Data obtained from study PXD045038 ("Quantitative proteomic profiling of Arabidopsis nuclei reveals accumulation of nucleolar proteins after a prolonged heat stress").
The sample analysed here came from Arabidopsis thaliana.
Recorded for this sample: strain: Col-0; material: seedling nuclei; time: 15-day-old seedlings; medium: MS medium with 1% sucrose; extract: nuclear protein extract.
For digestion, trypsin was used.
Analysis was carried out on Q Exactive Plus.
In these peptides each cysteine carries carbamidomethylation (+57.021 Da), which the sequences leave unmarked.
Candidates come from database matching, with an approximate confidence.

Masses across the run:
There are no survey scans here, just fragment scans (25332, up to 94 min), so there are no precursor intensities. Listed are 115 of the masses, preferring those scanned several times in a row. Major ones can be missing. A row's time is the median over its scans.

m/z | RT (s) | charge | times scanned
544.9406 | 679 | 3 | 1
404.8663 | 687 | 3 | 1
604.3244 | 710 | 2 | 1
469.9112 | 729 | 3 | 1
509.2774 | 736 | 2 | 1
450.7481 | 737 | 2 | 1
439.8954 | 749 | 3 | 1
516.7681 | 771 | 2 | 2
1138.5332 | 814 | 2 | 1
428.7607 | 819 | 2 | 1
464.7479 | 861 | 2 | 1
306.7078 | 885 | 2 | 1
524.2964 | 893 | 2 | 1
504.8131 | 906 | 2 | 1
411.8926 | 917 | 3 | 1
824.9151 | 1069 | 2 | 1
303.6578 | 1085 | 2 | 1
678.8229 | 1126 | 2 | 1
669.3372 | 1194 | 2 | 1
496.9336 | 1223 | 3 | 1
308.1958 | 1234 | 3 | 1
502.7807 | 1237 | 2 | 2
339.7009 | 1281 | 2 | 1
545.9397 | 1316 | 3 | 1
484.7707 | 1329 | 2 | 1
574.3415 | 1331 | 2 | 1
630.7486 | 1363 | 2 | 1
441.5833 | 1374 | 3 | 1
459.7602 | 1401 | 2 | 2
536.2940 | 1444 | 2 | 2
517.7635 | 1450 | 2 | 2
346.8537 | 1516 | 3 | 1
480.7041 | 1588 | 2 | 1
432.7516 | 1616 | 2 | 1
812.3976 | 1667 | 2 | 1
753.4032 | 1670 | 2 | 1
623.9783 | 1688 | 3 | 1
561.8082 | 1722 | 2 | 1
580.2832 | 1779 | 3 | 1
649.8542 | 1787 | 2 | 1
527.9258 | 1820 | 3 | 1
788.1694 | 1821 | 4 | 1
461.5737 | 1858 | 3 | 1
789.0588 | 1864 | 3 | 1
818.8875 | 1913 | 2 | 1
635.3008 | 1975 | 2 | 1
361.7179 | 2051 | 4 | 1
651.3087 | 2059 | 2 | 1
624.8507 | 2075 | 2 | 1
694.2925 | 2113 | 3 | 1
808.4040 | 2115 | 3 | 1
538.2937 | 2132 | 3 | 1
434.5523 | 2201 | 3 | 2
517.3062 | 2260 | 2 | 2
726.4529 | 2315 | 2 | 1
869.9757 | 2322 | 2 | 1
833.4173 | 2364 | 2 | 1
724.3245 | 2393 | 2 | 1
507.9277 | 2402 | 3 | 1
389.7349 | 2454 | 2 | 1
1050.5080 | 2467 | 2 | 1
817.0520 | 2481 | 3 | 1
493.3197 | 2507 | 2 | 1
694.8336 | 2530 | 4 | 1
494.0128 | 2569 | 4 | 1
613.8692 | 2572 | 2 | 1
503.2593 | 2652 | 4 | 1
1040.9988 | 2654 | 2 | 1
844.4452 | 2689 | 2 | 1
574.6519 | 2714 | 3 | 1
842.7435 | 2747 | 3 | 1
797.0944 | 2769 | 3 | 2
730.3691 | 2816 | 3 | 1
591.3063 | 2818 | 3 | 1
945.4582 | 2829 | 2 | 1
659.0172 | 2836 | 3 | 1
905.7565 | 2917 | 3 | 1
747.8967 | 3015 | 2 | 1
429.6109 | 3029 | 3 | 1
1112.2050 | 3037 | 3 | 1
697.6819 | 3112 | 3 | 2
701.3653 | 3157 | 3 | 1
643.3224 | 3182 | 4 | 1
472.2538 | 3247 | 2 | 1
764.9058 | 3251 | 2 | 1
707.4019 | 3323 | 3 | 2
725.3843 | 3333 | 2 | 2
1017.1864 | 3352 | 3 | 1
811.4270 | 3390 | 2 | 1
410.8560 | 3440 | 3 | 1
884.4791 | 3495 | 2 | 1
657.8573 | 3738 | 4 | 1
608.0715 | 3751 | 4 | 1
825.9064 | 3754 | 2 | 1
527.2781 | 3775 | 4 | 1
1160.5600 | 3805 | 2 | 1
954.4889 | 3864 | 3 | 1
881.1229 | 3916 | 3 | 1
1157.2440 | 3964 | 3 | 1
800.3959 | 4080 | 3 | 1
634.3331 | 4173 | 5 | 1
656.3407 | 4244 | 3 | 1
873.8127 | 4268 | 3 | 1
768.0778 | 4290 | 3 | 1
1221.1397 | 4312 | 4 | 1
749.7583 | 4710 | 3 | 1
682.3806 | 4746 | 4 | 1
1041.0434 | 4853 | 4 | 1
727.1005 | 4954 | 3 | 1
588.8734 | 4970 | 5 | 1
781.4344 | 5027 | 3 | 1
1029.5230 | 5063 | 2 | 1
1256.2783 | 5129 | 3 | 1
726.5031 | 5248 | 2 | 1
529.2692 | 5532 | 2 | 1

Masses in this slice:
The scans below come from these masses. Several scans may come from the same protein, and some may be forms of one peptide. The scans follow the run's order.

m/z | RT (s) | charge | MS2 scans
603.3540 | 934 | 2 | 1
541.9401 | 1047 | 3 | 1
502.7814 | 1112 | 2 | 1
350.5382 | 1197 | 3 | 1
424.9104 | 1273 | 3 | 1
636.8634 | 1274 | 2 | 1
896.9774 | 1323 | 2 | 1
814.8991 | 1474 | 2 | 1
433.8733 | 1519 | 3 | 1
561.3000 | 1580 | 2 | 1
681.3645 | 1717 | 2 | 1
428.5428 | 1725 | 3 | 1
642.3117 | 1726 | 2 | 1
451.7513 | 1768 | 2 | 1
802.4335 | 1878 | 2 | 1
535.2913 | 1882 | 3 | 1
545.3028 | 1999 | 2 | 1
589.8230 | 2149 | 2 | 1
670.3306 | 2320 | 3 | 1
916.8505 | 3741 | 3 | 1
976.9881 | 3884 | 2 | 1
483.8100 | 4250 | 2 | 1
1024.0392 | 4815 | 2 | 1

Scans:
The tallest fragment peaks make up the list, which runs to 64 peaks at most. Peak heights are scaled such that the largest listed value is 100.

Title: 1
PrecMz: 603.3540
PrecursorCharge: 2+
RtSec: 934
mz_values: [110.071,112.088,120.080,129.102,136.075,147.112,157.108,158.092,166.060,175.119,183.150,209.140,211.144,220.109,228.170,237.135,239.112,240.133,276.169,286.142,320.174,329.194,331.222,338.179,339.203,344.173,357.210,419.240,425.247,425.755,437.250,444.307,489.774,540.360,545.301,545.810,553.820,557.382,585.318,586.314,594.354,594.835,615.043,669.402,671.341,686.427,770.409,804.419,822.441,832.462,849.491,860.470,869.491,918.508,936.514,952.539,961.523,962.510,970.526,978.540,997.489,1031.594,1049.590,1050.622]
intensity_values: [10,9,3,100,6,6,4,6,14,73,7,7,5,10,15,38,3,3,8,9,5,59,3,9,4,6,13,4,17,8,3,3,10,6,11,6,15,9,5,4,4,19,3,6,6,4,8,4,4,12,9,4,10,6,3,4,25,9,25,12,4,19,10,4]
What it could be:
1. VKEYELLRR - secure, 99%
Matched peaks:
- 175.119: y1
- 331.222: y2
- 444.307: y3
- 557.382: y4
- 686.427: y5
- 849.491: y6
- 425.247: y6++
- 978.540: y7
- 489.774: y7++
- 553.820: y8++
- 228.170: b2
- 357.210: b3
- 1031.594: b8
- 157.108: y1-H2O
- 158.092: y1-NH3
- 540.360: y4-NH3
- 669.402: y5-NH3
- 832.462: y6-NH3
- 961.523: y7-NH3
- 545.301: y8-NH3++
- 211.144: b2-NH3
- 339.203: b3-H2O
- 594.354: prec-H2O++
- 594.835: prec-NH3++
- 112.088: imm. R-NH3
- 136.075: imm. Y

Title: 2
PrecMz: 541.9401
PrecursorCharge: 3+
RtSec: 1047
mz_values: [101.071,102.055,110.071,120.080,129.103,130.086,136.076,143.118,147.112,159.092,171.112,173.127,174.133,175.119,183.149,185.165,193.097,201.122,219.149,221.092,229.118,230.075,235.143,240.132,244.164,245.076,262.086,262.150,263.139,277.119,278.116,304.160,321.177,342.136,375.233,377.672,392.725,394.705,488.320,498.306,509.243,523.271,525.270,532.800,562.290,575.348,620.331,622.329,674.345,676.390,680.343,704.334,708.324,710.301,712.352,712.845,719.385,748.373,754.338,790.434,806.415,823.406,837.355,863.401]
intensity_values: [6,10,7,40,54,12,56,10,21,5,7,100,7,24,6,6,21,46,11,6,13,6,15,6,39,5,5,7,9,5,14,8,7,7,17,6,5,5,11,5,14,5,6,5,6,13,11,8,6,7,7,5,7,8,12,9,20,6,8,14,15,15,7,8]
What it could be:
1. SLDEM[Oxidation]NKNTSILSR - secure, 99%
Matched peaks:
- 175.119: y1
- 262.150: y2
- 375.233: y3
- 488.320: y4
- 575.348: y5
- 676.390: y6
- 790.434: y7
- 712.352: y12++
- 201.122: b2
- 680.343: y12-CH4SO++
- 173.127: a2
- 102.055: imm. E
- 174.133: a2 iso1

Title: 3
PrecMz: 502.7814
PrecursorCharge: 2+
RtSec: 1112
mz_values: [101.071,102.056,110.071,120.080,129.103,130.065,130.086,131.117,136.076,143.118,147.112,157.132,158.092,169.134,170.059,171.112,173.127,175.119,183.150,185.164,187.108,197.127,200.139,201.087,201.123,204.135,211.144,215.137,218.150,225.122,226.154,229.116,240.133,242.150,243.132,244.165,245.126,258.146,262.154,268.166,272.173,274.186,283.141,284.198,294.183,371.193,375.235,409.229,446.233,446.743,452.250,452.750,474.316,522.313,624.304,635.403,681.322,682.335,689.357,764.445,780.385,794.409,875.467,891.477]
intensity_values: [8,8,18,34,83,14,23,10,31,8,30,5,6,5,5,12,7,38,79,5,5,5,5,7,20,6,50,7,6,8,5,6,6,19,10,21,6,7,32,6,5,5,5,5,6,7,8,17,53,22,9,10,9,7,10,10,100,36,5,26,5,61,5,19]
What it could be:
1. IPLGGTYQR - secure, 99%
Matched peaks:
- 175.119: y1
- 624.304: y5
- 681.322: y6
- 794.409: y7
- 891.477: y8
- 446.233: y8++
- 211.144: b2
- 158.092: y1-NH3
- 183.150: a2
- 143.118: LG-CO internal
- 171.112: LG internal
- 268.166: PLG internal
- 101.071: imm. Q
- 136.076: imm. Y

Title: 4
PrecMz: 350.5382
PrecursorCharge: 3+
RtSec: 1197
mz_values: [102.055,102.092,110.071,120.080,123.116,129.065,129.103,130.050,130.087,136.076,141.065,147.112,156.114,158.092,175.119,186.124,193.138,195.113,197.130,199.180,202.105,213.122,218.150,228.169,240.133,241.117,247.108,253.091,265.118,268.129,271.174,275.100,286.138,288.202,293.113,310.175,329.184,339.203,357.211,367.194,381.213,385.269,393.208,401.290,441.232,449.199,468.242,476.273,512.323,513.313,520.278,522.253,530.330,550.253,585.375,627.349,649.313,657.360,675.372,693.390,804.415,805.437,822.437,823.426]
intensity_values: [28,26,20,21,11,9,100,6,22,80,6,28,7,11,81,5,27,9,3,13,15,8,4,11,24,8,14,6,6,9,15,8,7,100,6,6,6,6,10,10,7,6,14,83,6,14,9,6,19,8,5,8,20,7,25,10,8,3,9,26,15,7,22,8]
Relative to scan 1, this peptide measures about 156.10 Da lighter. Recurring here: that scan's b2, b3 and y1. Moved by the same mass: scan 1's y3 to 288.202 (y2 here), y4 to 401.290 (y3 here), y5 to 530.330 (y4 here), y6 to 693.390 (y5 here), y7 to 822.437 (y6 here).
What it could be:
1. VKEYELLR - secure, 99%
Matched peaks:
- 175.119: y1
- 288.202: y2
- 401.290: y3
- 530.330: y4
- 693.390: y5
- 822.437: y6
- 228.169: b2
- 357.211: b3
- 520.278: b4
- 649.313: b5
- 158.092: y1-NH3
- 271.174: y2-NH3
- 512.323: y4-H2O
- 513.313: y4-NH3
- 675.372: y5-H2O
- 804.415: y6-H2O
- 339.203: b3-H2O
- 265.118: EY-CO internal
- 275.100: EY-H2O internal
- 293.113: EY internal
- 550.253: KEYE internal
- 102.055: imm. E
- 136.076: imm. Y

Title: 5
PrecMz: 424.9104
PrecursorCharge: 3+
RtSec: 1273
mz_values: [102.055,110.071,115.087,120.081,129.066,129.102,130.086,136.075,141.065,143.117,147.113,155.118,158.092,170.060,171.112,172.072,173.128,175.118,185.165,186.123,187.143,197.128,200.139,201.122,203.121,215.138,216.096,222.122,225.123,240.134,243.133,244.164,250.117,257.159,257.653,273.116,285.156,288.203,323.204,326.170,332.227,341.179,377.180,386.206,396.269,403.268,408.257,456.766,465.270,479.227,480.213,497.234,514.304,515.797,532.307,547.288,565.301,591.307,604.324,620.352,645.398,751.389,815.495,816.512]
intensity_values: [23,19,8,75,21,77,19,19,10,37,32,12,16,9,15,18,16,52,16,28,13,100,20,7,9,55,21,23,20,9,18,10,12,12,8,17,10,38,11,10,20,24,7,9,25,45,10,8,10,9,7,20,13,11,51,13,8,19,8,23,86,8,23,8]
What it could be:
1. ELTNGILEAGKK - secure, 99%
Matched peaks:
- 147.113: y1
- 332.227: y3
- 403.268: y4
- 532.307: y5
- 645.398: y6
- 323.204: y6++
- 815.495: y8
- 408.257: y8++
- 465.270: y9++
- 515.797: y10++
- 243.133: b2
- 129.102: y1-H2O
- 130.086: y1-NH3
- 514.304: y5-H2O
- 257.653: y5-H2O++
- 456.766: y9-NH3++
- 225.123: b2-H2O
- 326.170: b3-H2O
- 497.234: b5-H2O
- 102.055: a1
- 215.138: a2
- 257.159: AGK internal
- 285.156: NGI internal

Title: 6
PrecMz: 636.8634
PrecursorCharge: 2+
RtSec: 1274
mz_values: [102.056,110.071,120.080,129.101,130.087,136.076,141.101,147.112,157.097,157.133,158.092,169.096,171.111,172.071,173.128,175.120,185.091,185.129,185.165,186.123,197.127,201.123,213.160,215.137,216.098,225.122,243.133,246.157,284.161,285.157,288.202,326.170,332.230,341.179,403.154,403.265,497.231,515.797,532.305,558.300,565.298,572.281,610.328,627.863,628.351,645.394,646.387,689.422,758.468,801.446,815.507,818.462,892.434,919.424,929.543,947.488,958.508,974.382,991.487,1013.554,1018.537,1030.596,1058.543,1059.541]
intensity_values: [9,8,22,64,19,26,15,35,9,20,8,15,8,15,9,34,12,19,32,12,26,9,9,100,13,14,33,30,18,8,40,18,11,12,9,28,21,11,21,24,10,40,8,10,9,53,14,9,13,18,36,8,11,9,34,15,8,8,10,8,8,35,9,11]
Same neutral mass as scan 5, in a different charge state and at about the same time. Recurring here: that scan's b2, y1, y3, y4, y5, y6, y8 and y10++.
What it could be:
1. ELTNGILEAGKK - secure, 99%
Matched peaks:
- 147.112: y1
- 332.230: y3
- 403.265: y4
- 532.305: y5
- 645.394: y6
- 758.468: y7
- 815.507: y8
- 929.543: y9
- 1030.596: y10
- 515.797: y10++
- 243.133: b2
- 129.101: y1-H2O
- 130.087: y1-NH3
- 1013.554: y10-NH3
- 225.122: b2-H2O
- 326.170: b3-H2O
- 497.231: b5-H2O
- 610.328: b6-H2O
- 102.056: a1
- 215.137: a2
- 627.863: prec-H2O++
- 628.351: prec-NH3++
- 171.111: GI internal
- 172.071: NG internal
- 186.123: GK internal
- 216.098: TN internal
- 285.157: NGI internal

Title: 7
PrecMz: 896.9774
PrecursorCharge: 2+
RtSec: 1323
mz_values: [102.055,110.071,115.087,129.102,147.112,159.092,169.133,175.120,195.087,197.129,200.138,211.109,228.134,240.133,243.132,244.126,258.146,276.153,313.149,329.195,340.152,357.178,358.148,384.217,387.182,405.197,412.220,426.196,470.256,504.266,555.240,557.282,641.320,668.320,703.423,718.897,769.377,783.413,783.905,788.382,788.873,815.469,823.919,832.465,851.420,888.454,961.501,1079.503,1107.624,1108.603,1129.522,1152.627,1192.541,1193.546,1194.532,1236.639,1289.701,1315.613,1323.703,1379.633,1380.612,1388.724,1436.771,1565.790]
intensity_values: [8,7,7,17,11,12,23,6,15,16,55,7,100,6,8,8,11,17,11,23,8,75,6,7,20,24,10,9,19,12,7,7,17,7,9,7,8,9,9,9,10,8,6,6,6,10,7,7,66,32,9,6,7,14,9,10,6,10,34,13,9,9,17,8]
What it could be:
1. NLELSEPIKQHVEEK - secure, 99%
Matched peaks:
- 147.112: y1
- 276.153: y2
- 405.197: y3
- 504.266: y4
- 641.320: y5
- 769.377: y6
- 1107.624: y9
- 1236.639: y10
- 1323.703: y11
- 1436.771: y12
- 718.897: y12++
- 1565.790: y13
- 783.413: y13++
- 228.134: b2
- 357.178: b3
- 470.256: b4
- 557.282: b5
- 1152.627: b10
- 1289.701: b11
- 823.919: b14++
- 129.102: y1-H2O
- 258.146: y2-H2O
- 387.182: y3-H2O
- 211.109: b2-NH3
- 340.152: b3-NH3
- 668.320: b6-H2O
- 200.138: a2
- 888.454: prec-NH3++
- 243.132: LE internal
- 703.423: PIKQHV internal
- 102.055: imm. E
- 110.071: imm. H

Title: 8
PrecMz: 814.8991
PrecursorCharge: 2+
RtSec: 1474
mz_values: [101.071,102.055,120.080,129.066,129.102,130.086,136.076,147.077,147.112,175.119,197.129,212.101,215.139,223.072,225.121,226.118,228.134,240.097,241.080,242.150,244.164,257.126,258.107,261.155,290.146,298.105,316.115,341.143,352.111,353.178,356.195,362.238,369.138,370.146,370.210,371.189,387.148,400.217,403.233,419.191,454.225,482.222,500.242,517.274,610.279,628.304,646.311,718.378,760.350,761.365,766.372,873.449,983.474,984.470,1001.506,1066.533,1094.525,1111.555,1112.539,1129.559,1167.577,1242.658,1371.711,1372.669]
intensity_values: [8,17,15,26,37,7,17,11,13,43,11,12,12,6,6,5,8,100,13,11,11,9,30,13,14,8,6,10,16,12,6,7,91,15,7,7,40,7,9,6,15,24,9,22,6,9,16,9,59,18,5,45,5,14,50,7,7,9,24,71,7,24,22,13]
What it could be:
1. EQEIQQLNENLDR - secure, 99%
Matched peaks:
- 175.119: y1
- 290.146: y2
- 403.233: y3
- 517.274: y4
- 646.311: y5
- 760.350: y6
- 873.449: y7
- 1001.506: y8
- 1129.559: y9
- 1242.658: y10
- 1371.711: y11
- 258.107: b2
- 387.148: b3
- 500.242: b4
- 628.304: b5
- 983.474: b8
- 1112.539: b9
- 984.470: y8-NH3
- 1111.555: y9-H2O
- 240.097: b2-H2O
- 241.080: b2-NH3
- 369.138: b3-H2O
- 482.222: b4-H2O
- 610.279: b5-H2O
- 1094.525: b9-H2O
- 102.055: a1
- 228.134: LN internal
- 242.150: IQ internal
- 257.126: QQ internal
- 356.195: QLN internal
- 370.210: IQQ internal
- 101.071: imm. Q

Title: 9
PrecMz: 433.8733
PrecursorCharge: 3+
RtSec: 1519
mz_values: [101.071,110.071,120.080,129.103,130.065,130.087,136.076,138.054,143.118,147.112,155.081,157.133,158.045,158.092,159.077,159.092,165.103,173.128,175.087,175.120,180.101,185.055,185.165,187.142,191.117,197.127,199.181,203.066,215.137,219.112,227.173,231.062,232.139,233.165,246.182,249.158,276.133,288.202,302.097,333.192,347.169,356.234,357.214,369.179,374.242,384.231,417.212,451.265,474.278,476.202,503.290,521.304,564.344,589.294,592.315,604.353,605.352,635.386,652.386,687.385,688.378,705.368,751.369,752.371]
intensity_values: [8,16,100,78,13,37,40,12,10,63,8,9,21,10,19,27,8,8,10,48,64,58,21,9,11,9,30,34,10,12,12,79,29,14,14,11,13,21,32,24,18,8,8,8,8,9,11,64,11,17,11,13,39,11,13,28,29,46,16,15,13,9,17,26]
What it could be:
1. DDAM[Oxidation]KW[Oxidation]FQVK - uncertain, 60%
2. DDSM[Oxidation]KWFQVK - outside chance, 15%
Matched peaks, taking the likeliest candidate:
- 147.112: y1
- 246.182: y2
- 374.242: y3
- 521.304: y4
- 231.062: b2
- 302.097: b3
- 129.103: y1-H2O
- 130.087: y1-NH3
- 357.214: y3-NH3
- 203.066: a2
- 101.071: imm. Q
- 120.080: imm. F
- 159.092: imm. W

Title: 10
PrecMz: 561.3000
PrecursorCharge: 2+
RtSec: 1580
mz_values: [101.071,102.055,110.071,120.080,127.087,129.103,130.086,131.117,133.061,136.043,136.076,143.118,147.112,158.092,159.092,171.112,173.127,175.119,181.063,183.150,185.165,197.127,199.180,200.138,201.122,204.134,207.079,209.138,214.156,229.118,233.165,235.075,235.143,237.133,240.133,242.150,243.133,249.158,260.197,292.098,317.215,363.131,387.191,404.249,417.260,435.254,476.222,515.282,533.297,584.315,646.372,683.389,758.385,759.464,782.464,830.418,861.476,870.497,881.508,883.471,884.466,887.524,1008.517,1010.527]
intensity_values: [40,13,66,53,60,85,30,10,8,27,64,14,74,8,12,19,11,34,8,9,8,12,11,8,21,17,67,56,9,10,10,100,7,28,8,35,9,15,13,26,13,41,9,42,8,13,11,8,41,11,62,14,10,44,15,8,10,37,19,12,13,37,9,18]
What it could be:
1. AM[Dioxidation]QLLESGLK - probable, 85%
Matched peaks:
- 147.112: y1
- 260.197: y2
- 317.215: y3
- 404.249: y4
- 533.297: y5
- 646.372: y6
- 759.464: y7
- 887.524: y8
- 235.075: b2
- 363.131: b3
- 476.222: b4
- 129.103: y1-H2O
- 130.086: y1-NH3
- 515.282: y5-H2O
- 870.497: y8-NH3
- 435.254: y8-H2O++
- 207.079: a2
- 101.071: imm. Q
- 102.055: imm. E

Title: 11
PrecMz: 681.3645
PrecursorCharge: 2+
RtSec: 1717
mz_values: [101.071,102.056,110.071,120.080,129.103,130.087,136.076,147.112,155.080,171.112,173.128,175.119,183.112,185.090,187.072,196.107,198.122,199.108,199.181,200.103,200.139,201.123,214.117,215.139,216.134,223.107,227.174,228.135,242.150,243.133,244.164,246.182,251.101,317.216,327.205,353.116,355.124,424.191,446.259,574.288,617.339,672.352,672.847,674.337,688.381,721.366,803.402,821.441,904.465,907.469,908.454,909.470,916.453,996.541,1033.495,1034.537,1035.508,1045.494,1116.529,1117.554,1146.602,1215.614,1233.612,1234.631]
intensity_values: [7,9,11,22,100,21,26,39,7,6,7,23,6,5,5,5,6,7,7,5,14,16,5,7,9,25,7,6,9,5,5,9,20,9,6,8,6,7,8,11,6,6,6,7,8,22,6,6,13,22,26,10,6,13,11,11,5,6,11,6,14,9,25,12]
What it could be:
1. KSLETDLEEAVK - secure, 99%
Matched peaks:
- 147.112: y1
- 246.182: y2
- 317.216: y3
- 446.259: y4
- 688.381: y6
- 803.402: y7
- 904.465: y8
- 1033.495: y9
- 1146.602: y10
- 1233.612: y11
- 216.134: b2
- 674.337: b6
- 916.453: b8
- 1045.494: b9
- 1116.529: b10
- 1215.614: b11
- 129.103: y1-H2O
- 130.087: y1-NH3
- 198.122: b2-H2O
- 199.108: b2-NH3
- 672.352: prec-H2O++
- 672.847: prec-NH3++
- 102.056: imm. E

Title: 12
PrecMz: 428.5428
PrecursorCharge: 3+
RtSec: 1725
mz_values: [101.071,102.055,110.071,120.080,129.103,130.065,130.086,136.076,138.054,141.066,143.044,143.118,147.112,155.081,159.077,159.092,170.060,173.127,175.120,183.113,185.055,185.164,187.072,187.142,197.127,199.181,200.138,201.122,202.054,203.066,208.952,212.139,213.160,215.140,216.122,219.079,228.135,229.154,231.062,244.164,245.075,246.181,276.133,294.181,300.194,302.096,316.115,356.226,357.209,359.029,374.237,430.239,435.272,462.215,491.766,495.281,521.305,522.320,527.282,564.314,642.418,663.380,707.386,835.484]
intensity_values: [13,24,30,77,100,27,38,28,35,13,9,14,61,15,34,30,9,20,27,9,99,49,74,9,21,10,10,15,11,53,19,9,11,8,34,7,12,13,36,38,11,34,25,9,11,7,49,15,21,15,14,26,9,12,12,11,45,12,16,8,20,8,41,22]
What it could be:
1. DDAM[Oxidation]KWFQVK - probable, 90%
2. DDSMKWFQVK - outside chance, 10%
Matched peaks, taking the likeliest candidate:
- 147.112: y1
- 246.181: y2
- 374.237: y3
- 521.305: y4
- 707.386: y5
- 835.484: y6
- 491.766: y7++
- 527.282: y8++
- 231.062: b2
- 302.096: b3
- 129.103: y1-H2O
- 130.086: y1-NH3
- 229.154: y2-NH3
- 356.226: y3-H2O
- 357.209: y3-NH3
- 495.281: y8-CH4SO++
- 203.066: a2
- 462.215: M[Oxidation]KW internal
- 101.071: imm. Q
- 120.080: imm. F
- 159.092: imm. W

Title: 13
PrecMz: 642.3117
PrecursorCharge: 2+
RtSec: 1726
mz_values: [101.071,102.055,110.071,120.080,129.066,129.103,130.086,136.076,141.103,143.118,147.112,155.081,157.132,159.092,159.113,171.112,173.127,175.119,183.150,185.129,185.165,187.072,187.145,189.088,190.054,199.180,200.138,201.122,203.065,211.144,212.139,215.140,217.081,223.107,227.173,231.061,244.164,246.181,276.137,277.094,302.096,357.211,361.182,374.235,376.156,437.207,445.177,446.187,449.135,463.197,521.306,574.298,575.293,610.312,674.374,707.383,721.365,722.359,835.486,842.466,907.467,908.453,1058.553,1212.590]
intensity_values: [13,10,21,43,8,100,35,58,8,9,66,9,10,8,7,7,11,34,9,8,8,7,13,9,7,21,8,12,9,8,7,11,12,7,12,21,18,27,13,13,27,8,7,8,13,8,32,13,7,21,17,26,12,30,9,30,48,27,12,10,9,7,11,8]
The same neutral mass as scan 12, at another charge and at about the same time. Recurring here: scan 12's b2, b3, y1, y2, y3, y4, y5 and y6.
What it could be:
1. DDAM[Oxidation]KWFQVK - probable, 95%
Matched peaks:
- 147.112: y1
- 246.181: y2
- 374.235: y3
- 521.306: y4
- 707.383: y5
- 835.486: y6
- 231.061: b2
- 302.096: b3
- 449.135: b4
- 129.103: y1-H2O
- 130.086: y1-NH3
- 357.211: y3-NH3
- 203.065: a2
- 101.071: imm. Q
- 120.080: imm. F
- 159.092: imm. W

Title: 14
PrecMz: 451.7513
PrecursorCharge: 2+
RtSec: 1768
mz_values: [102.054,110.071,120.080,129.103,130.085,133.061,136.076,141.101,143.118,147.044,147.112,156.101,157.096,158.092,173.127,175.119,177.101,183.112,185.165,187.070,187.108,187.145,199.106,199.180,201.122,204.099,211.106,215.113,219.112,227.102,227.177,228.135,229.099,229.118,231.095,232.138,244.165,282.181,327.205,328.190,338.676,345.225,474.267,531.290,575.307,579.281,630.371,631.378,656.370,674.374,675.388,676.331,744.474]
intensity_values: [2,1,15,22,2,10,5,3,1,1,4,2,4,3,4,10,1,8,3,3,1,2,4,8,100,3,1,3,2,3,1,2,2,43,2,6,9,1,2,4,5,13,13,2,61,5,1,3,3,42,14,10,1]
What it could be:
1. DLVTELGR - secure, 99%
Matched peaks:
- 175.119: y1
- 232.138: y2
- 345.225: y3
- 474.267: y4
- 575.307: y5
- 674.374: y6
- 229.118: b2
- 328.190: b3
- 158.092: y1-NH3
- 215.113: y2-NH3
- 656.370: y6-H2O
- 211.106: b2-H2O
- 201.122: a2
- 102.054: imm. E

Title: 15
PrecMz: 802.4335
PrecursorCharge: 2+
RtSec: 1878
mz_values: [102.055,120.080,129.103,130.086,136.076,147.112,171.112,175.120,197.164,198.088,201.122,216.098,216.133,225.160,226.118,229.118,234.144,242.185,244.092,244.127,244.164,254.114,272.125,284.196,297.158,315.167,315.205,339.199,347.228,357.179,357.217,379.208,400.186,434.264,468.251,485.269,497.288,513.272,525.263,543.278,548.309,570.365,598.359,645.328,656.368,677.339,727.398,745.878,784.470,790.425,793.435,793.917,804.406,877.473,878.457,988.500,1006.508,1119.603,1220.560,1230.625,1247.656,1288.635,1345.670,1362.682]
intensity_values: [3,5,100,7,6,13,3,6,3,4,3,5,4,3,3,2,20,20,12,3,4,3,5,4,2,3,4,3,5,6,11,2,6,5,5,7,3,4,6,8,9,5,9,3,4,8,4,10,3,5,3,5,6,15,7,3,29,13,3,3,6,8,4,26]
What it could be:
1. LKDQIESLENSLSK - secure, 99%
Matched peaks:
- 147.112: y1
- 234.144: y2
- 347.228: y3
- 434.264: y4
- 548.309: y5
- 677.339: y6
- 790.425: y7
- 877.473: y8
- 1006.508: y9
- 1119.603: y10
- 1247.656: y11
- 1362.682: y12
- 745.878: y13++
- 242.185: b2
- 357.217: b3
- 485.269: b4
- 598.359: b5
- 727.398: b6
- 129.103: y1-H2O
- 130.086: y1-NH3
- 216.133: y2-H2O
- 988.500: y9-H2O
- 1230.625: y11-NH3
- 1345.670: y12-NH3
- 225.160: b2-NH3
- 339.199: b3-H2O
- 468.251: b4-NH3
- 570.365: a5
- 793.435: prec-H2O++
- 793.917: prec-NH3++
- 201.122: SL internal
- 216.098: DQ-CO internal
- 244.092: DQ internal
- 244.127: KD internal
- 297.158: NSL-H2O internal
- 315.167: NSL internal
- 357.179: DQI internal
- 102.055: imm. E

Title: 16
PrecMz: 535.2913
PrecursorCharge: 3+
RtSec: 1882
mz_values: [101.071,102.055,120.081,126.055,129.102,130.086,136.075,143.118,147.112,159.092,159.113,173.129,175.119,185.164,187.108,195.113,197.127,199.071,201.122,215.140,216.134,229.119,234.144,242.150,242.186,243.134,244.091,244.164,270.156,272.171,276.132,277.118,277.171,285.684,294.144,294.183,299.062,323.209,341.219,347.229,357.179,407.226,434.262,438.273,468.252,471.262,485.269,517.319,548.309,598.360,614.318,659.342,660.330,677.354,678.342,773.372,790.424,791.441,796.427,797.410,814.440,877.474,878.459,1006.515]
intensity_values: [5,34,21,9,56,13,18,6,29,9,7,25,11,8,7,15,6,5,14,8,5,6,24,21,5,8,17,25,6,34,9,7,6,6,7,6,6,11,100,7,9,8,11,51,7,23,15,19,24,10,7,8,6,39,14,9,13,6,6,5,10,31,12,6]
The same neutral mass as scan 15, in a different charge state and at about the same time. Recurring here: scan 15's y2, y3, y4, y5, y6, y7, y8 and y9.
What it could be:
1. LKDQIESLENSLSK - secure, 99%
Matched peaks:
- 147.112: y1
- 234.144: y2
- 347.229: y3
- 434.262: y4
- 548.309: y5
- 677.354: y6
- 790.424: y7
- 877.474: y8
- 1006.515: y9
- 242.186: b2
- 485.269: b4
- 598.360: b5
- 814.440: b7
- 129.102: y1-H2O
- 130.086: y1-NH3
- 216.134: y2-H2O
- 659.342: y6-H2O
- 660.330: y6-NH3
- 468.252: b4-NH3
- 796.427: b7-H2O
- 797.410: b7-NH3
- 357.179: DQI internal
- 101.071: imm. Q
- 102.055: imm. E

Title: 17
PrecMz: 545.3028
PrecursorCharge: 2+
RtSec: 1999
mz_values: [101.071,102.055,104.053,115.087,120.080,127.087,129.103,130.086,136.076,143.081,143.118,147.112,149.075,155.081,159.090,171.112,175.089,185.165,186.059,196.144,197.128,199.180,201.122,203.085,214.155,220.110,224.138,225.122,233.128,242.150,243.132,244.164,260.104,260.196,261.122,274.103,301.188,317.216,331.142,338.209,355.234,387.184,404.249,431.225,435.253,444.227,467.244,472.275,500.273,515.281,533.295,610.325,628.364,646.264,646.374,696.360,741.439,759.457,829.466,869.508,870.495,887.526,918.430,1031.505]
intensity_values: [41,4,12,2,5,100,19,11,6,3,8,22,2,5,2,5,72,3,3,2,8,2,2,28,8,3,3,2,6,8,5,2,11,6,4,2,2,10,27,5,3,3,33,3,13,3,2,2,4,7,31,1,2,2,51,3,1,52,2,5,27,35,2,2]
Compared with scan 10, this peptide measures about 31.99 Da lighter. Recurring here: that scan's y1, y2, y3, y4, y5, y6 and y7. Shifted by that mass: that scan's b2 to 203.085, b3 to 331.142, b4 to 444.227.
What it could be:
1. AMQLLESGLK - secure, 99%
Matched peaks:
- 147.112: y1
- 260.196: y2
- 317.216: y3
- 404.249: y4
- 533.295: y5
- 646.374: y6
- 759.457: y7
- 203.085: b2
- 331.142: b3
- 444.227: b4
- 129.103: y1-H2O
- 130.086: y1-NH3
- 515.281: y5-H2O
- 628.364: y6-H2O
- 869.508: y8-H2O
- 870.495: y8-NH3
- 435.253: y8-H2O++
- 175.089: a2
- 143.118: GL-CO internal
- 171.112: GL internal
- 214.155: QL-CO internal
- 225.122: LE-H2O internal
- 242.150: QL internal
- 243.132: LE internal
- 260.104: MQ internal
- 274.103: ESG internal
- 355.234: QLL internal
- 387.184: LESG internal
- 101.071: imm. Q
- 102.055: imm. E
- 104.053: imm. M

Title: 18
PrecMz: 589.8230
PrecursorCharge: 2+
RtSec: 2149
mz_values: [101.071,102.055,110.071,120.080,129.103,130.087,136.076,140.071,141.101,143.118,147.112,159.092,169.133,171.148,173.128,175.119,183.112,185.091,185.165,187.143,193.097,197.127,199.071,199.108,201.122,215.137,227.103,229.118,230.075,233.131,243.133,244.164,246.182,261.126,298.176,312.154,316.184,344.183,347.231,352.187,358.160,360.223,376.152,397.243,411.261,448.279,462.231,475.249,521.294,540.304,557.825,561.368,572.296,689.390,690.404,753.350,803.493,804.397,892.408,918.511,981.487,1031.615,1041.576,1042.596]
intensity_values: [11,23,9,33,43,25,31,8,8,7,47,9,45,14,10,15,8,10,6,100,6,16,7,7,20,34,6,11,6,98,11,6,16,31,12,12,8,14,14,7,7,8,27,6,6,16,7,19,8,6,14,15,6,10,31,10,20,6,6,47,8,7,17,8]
What it could be:
1. M[Oxidation]LDIELTTVK - secure, 99%
Matched peaks:
- 147.112: y1
- 246.182: y2
- 347.231: y3
- 448.279: y4
- 561.368: y5
- 690.404: y6
- 803.493: y7
- 918.511: y8
- 1031.615: y9
- 261.126: b2
- 376.152: b3
- 129.103: y1-H2O
- 130.087: y1-NH3
- 197.127: b2-CH4SO
- 312.154: b3-CH4SO
- 233.131: a2
- 557.825: prec-CH4SO++
- 344.183: ELT internal
- 358.160: DIE internal
- 102.055: imm. E

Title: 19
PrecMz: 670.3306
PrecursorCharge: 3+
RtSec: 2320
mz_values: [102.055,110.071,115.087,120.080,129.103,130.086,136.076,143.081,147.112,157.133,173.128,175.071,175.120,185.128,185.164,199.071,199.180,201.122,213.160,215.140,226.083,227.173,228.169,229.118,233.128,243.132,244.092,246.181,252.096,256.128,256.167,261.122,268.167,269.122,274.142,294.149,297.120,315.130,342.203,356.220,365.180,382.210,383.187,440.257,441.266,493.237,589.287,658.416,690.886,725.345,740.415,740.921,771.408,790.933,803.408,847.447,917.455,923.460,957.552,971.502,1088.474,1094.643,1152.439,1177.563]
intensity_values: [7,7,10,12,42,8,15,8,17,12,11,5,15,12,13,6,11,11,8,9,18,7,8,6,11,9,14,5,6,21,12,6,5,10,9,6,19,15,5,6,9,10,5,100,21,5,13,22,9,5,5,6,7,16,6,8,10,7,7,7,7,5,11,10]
What it could be:
1. AATSDTLTAPYNDLEAVEK - probable, 90%
Matched peaks:
- 147.112: y1
- 803.408: y7
- 917.455: y8
- 1177.563: y10
- 589.287: y10++
- 143.081: b2
- 129.103: y1-H2O
- 130.086: y1-NH3
- 115.087: a2
- 102.055: imm. E
- 136.076: imm. Y

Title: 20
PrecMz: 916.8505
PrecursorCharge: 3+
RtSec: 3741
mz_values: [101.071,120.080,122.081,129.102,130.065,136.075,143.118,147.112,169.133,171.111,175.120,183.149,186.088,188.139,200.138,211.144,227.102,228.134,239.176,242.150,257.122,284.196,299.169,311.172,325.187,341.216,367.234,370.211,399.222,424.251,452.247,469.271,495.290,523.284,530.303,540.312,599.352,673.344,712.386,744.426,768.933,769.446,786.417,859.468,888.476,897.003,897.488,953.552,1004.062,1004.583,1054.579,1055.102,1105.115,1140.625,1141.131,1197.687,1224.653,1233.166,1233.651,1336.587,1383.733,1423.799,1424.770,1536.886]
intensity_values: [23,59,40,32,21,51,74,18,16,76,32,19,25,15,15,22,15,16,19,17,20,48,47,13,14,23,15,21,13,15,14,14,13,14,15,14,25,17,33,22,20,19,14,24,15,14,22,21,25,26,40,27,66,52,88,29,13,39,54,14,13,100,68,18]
What it could be:
1. GLLGQATTTLQQLPEPIKDTLANGLR - secure, 99%
Matched peaks:
- 175.120: y1
- 530.303: y5
- 744.426: y7
- 859.468: y8
- 1197.687: y11
- 599.352: y11++
- 1423.799: y13
- 712.386: y13++
- 1536.886: y14
- 768.933: y14++
- 897.003: y16++
- 953.552: y17++
- 1004.062: y18++
- 1054.579: y19++
- 1105.115: y20++
- 1140.625: y21++
- 1233.166: y23++
- 171.111: b2
- 284.196: b3
- 341.216: b4
- 469.271: b5
- 540.312: b6
- 888.476: y16-NH3++
- 1224.653: y23-NH3++
- 452.247: b5-NH3
- 523.284: b6-NH3
- 143.118: a2
- 183.149: LP-CO internal
- 186.088: GQ internal
- 211.144: LP internal
- 227.102: PE internal
- 242.150: LQ internal
- 257.122: QQ internal
- 299.169: LGQ internal
- 101.071: imm. Q
- 1141.131: y21++ iso1

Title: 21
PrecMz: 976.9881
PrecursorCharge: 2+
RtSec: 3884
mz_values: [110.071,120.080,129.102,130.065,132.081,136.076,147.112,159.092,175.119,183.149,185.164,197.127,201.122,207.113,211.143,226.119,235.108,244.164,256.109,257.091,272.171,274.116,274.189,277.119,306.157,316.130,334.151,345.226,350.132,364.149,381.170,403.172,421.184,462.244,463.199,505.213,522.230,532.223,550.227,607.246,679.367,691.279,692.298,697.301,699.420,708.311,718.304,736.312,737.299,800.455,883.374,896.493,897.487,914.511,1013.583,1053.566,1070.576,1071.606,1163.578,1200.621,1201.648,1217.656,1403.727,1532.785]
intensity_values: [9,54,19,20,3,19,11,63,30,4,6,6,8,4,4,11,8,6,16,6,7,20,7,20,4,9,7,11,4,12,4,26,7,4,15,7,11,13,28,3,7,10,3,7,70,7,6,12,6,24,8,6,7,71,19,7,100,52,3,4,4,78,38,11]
What it could be:
1. WSFEWFGVNTPGSLAVR - secure, 99%
Matched peaks:
- 175.119: y1
- 274.189: y2
- 345.226: y3
- 699.420: y7
- 800.455: y8
- 914.511: y9
- 1013.583: y10
- 1070.576: y11
- 1217.656: y12
- 1403.727: y13
- 1532.785: y14
- 274.116: b2
- 421.184: b3
- 550.227: b4
- 736.312: b5
- 883.374: b6
- 896.493: y9-H2O
- 897.487: y9-NH3
- 1053.566: y11-NH3
- 1200.621: y12-NH3
- 256.109: b2-H2O
- 403.172: b3-H2O
- 532.223: b4-H2O
- 718.304: b5-H2O
- 522.230: a4
- 708.311: a5
- 201.122: SL internal
- 207.113: SF-CO internal
- 235.108: SF internal
- 277.119: FE internal
- 316.130: EW internal
- 364.149: SFE internal
- 463.199: FEW internal
- 120.080: imm. F
- 159.092: imm. W

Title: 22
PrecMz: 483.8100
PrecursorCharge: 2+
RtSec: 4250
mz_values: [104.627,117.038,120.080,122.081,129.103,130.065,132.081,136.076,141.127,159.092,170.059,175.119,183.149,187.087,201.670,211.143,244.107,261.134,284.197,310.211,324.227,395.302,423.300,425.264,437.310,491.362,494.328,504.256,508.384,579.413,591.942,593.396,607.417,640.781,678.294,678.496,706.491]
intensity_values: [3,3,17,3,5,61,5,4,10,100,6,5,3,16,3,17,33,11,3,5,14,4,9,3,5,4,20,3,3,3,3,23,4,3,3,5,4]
What it could be: unassigned

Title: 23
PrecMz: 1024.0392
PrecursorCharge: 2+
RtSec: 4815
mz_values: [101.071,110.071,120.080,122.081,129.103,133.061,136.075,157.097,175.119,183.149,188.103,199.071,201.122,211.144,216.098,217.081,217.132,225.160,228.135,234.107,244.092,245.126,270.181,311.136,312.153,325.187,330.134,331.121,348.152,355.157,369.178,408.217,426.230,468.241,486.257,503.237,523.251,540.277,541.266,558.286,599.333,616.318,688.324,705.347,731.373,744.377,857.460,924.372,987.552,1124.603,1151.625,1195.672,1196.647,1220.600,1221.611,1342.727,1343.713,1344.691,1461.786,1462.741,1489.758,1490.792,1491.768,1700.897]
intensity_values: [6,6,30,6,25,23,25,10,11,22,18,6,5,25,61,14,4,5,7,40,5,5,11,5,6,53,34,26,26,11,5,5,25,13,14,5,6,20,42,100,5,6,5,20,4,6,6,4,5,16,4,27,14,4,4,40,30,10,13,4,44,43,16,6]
What it could be:
1. GVLSELFQLHAFFPLNTN - secure, 99%
Matched peaks:
- 133.061: y1
- 234.107: y2
- 348.152: y3
- 558.286: y5
- 705.347: y6
- 157.097: b2
- 270.181: b3
- 486.257: b5
- 599.333: b6
- 987.552: b9
- 1124.603: b10
- 1342.727: b12
- 1489.758: b13
- 216.098: y2-H2O
- 217.081: y2-NH3
- 330.134: y3-H2O
- 331.121: y3-NH3
- 540.277: y5-H2O
- 541.266: y5-NH3
- 688.324: y6-NH3
- 468.241: b5-H2O
- 129.103: a2
- 1461.786: a13
- 183.149: PL-CO internal
- 201.122: LS internal
- 211.144: PL internal
- 217.132: FP-CO internal
- 228.135: LN internal
- 245.126: FP internal
- 325.187: PLN internal
- 503.237: HAFF internal
- 101.071: imm. Q
- 110.071: imm. H
- 120.080: imm. F

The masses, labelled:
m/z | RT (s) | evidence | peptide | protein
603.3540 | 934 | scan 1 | VKEYELLRR | RPL11A (or a close relative)
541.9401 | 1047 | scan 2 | SLDEM[Oxidation]NKNTSILSR | MFP1
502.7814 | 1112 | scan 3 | IPLGGTYQR | PAP9
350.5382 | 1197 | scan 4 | VKEYELLR | RPL11A (or a close relative)
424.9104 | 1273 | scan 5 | ELTNGILEAGKK | GSA1 (or a close relative)
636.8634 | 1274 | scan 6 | ELTNGILEAGKK | GSA1 (or a close relative)
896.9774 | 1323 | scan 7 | NLELSEPIKQHVEEK | Similarity to ribosomal protein 30S subunit (Q9FLV3)
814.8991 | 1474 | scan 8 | EQEIQQLNENLDR | MFP1
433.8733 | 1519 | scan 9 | DDAM[Oxidation]KW[Oxidation]FQVK (uncertain) | RPL11A (or a close relative), if the peptide is right
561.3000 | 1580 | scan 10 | AM[Dioxidation]QLLESGLK | RPL11A (or a close relative)
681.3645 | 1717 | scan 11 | KSLETDLEEAVK | MFP1
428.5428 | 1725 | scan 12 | DDAM[Oxidation]KWFQVK | RPL11A (or a close relative)
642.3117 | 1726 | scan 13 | DDAM[Oxidation]KWFQVK | RPL11A (or a close relative)
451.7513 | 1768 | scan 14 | DLVTELGR | MFP1
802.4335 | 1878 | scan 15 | LKDQIESLENSLSK | MFP1
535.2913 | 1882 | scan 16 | LKDQIESLENSLSK | MFP1
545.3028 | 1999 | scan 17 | AMQLLESGLK | RPL11A (or a close relative)
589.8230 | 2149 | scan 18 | M[Oxidation]LDIELTTVK | MFP1
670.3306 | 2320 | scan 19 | AATSDTLTAPYNDLEAVEK | GSA1
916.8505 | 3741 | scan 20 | GLLGQATTTLQQLPEPIKDTLANGLR | PAP9
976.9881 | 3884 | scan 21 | WSFEWFGVNTPGSLAVR | PAP9
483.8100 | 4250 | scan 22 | unknown | -
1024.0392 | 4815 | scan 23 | GVLSELFQLHAFFPLNTN | accD

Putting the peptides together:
- Scans 1, 4, 10, 12, 13 and 17: 4 peptides of Large ribosomal subunit protein uL5z (RPL11A, P42795). These scans cover residues 78-96 and 159-168 of its 182 residues. Each could also come from a close relative. Scan 9 may belong here too.
- Scans 2, 8, 11, 14, 15, 16 and 18: 6 peptides of MAR-binding filament-like protein 1 (MFP1, Q9LW85). These scans cover residues 213-220, 232-245, 391-403, 428-437 and 588-613 of its 726 residues.
- Scans 3, 20 and 21: 3 peptides of Probable plastid-lipid-associated protein 9, chloroplastic (PAP9, Q9M2P7). These scans cover residues 132-148 and 228-262 of its 308 residues.
- Scans 5, 6 and 19: 2 peptides of Glutamate-1-semialdehyde 2,1-aminomutase 1, chloroplastic (GSA1, P42799). These scans cover residues 220-238 and 379-390 of its 474 residues. 1 of the peptides could also come from a close relative.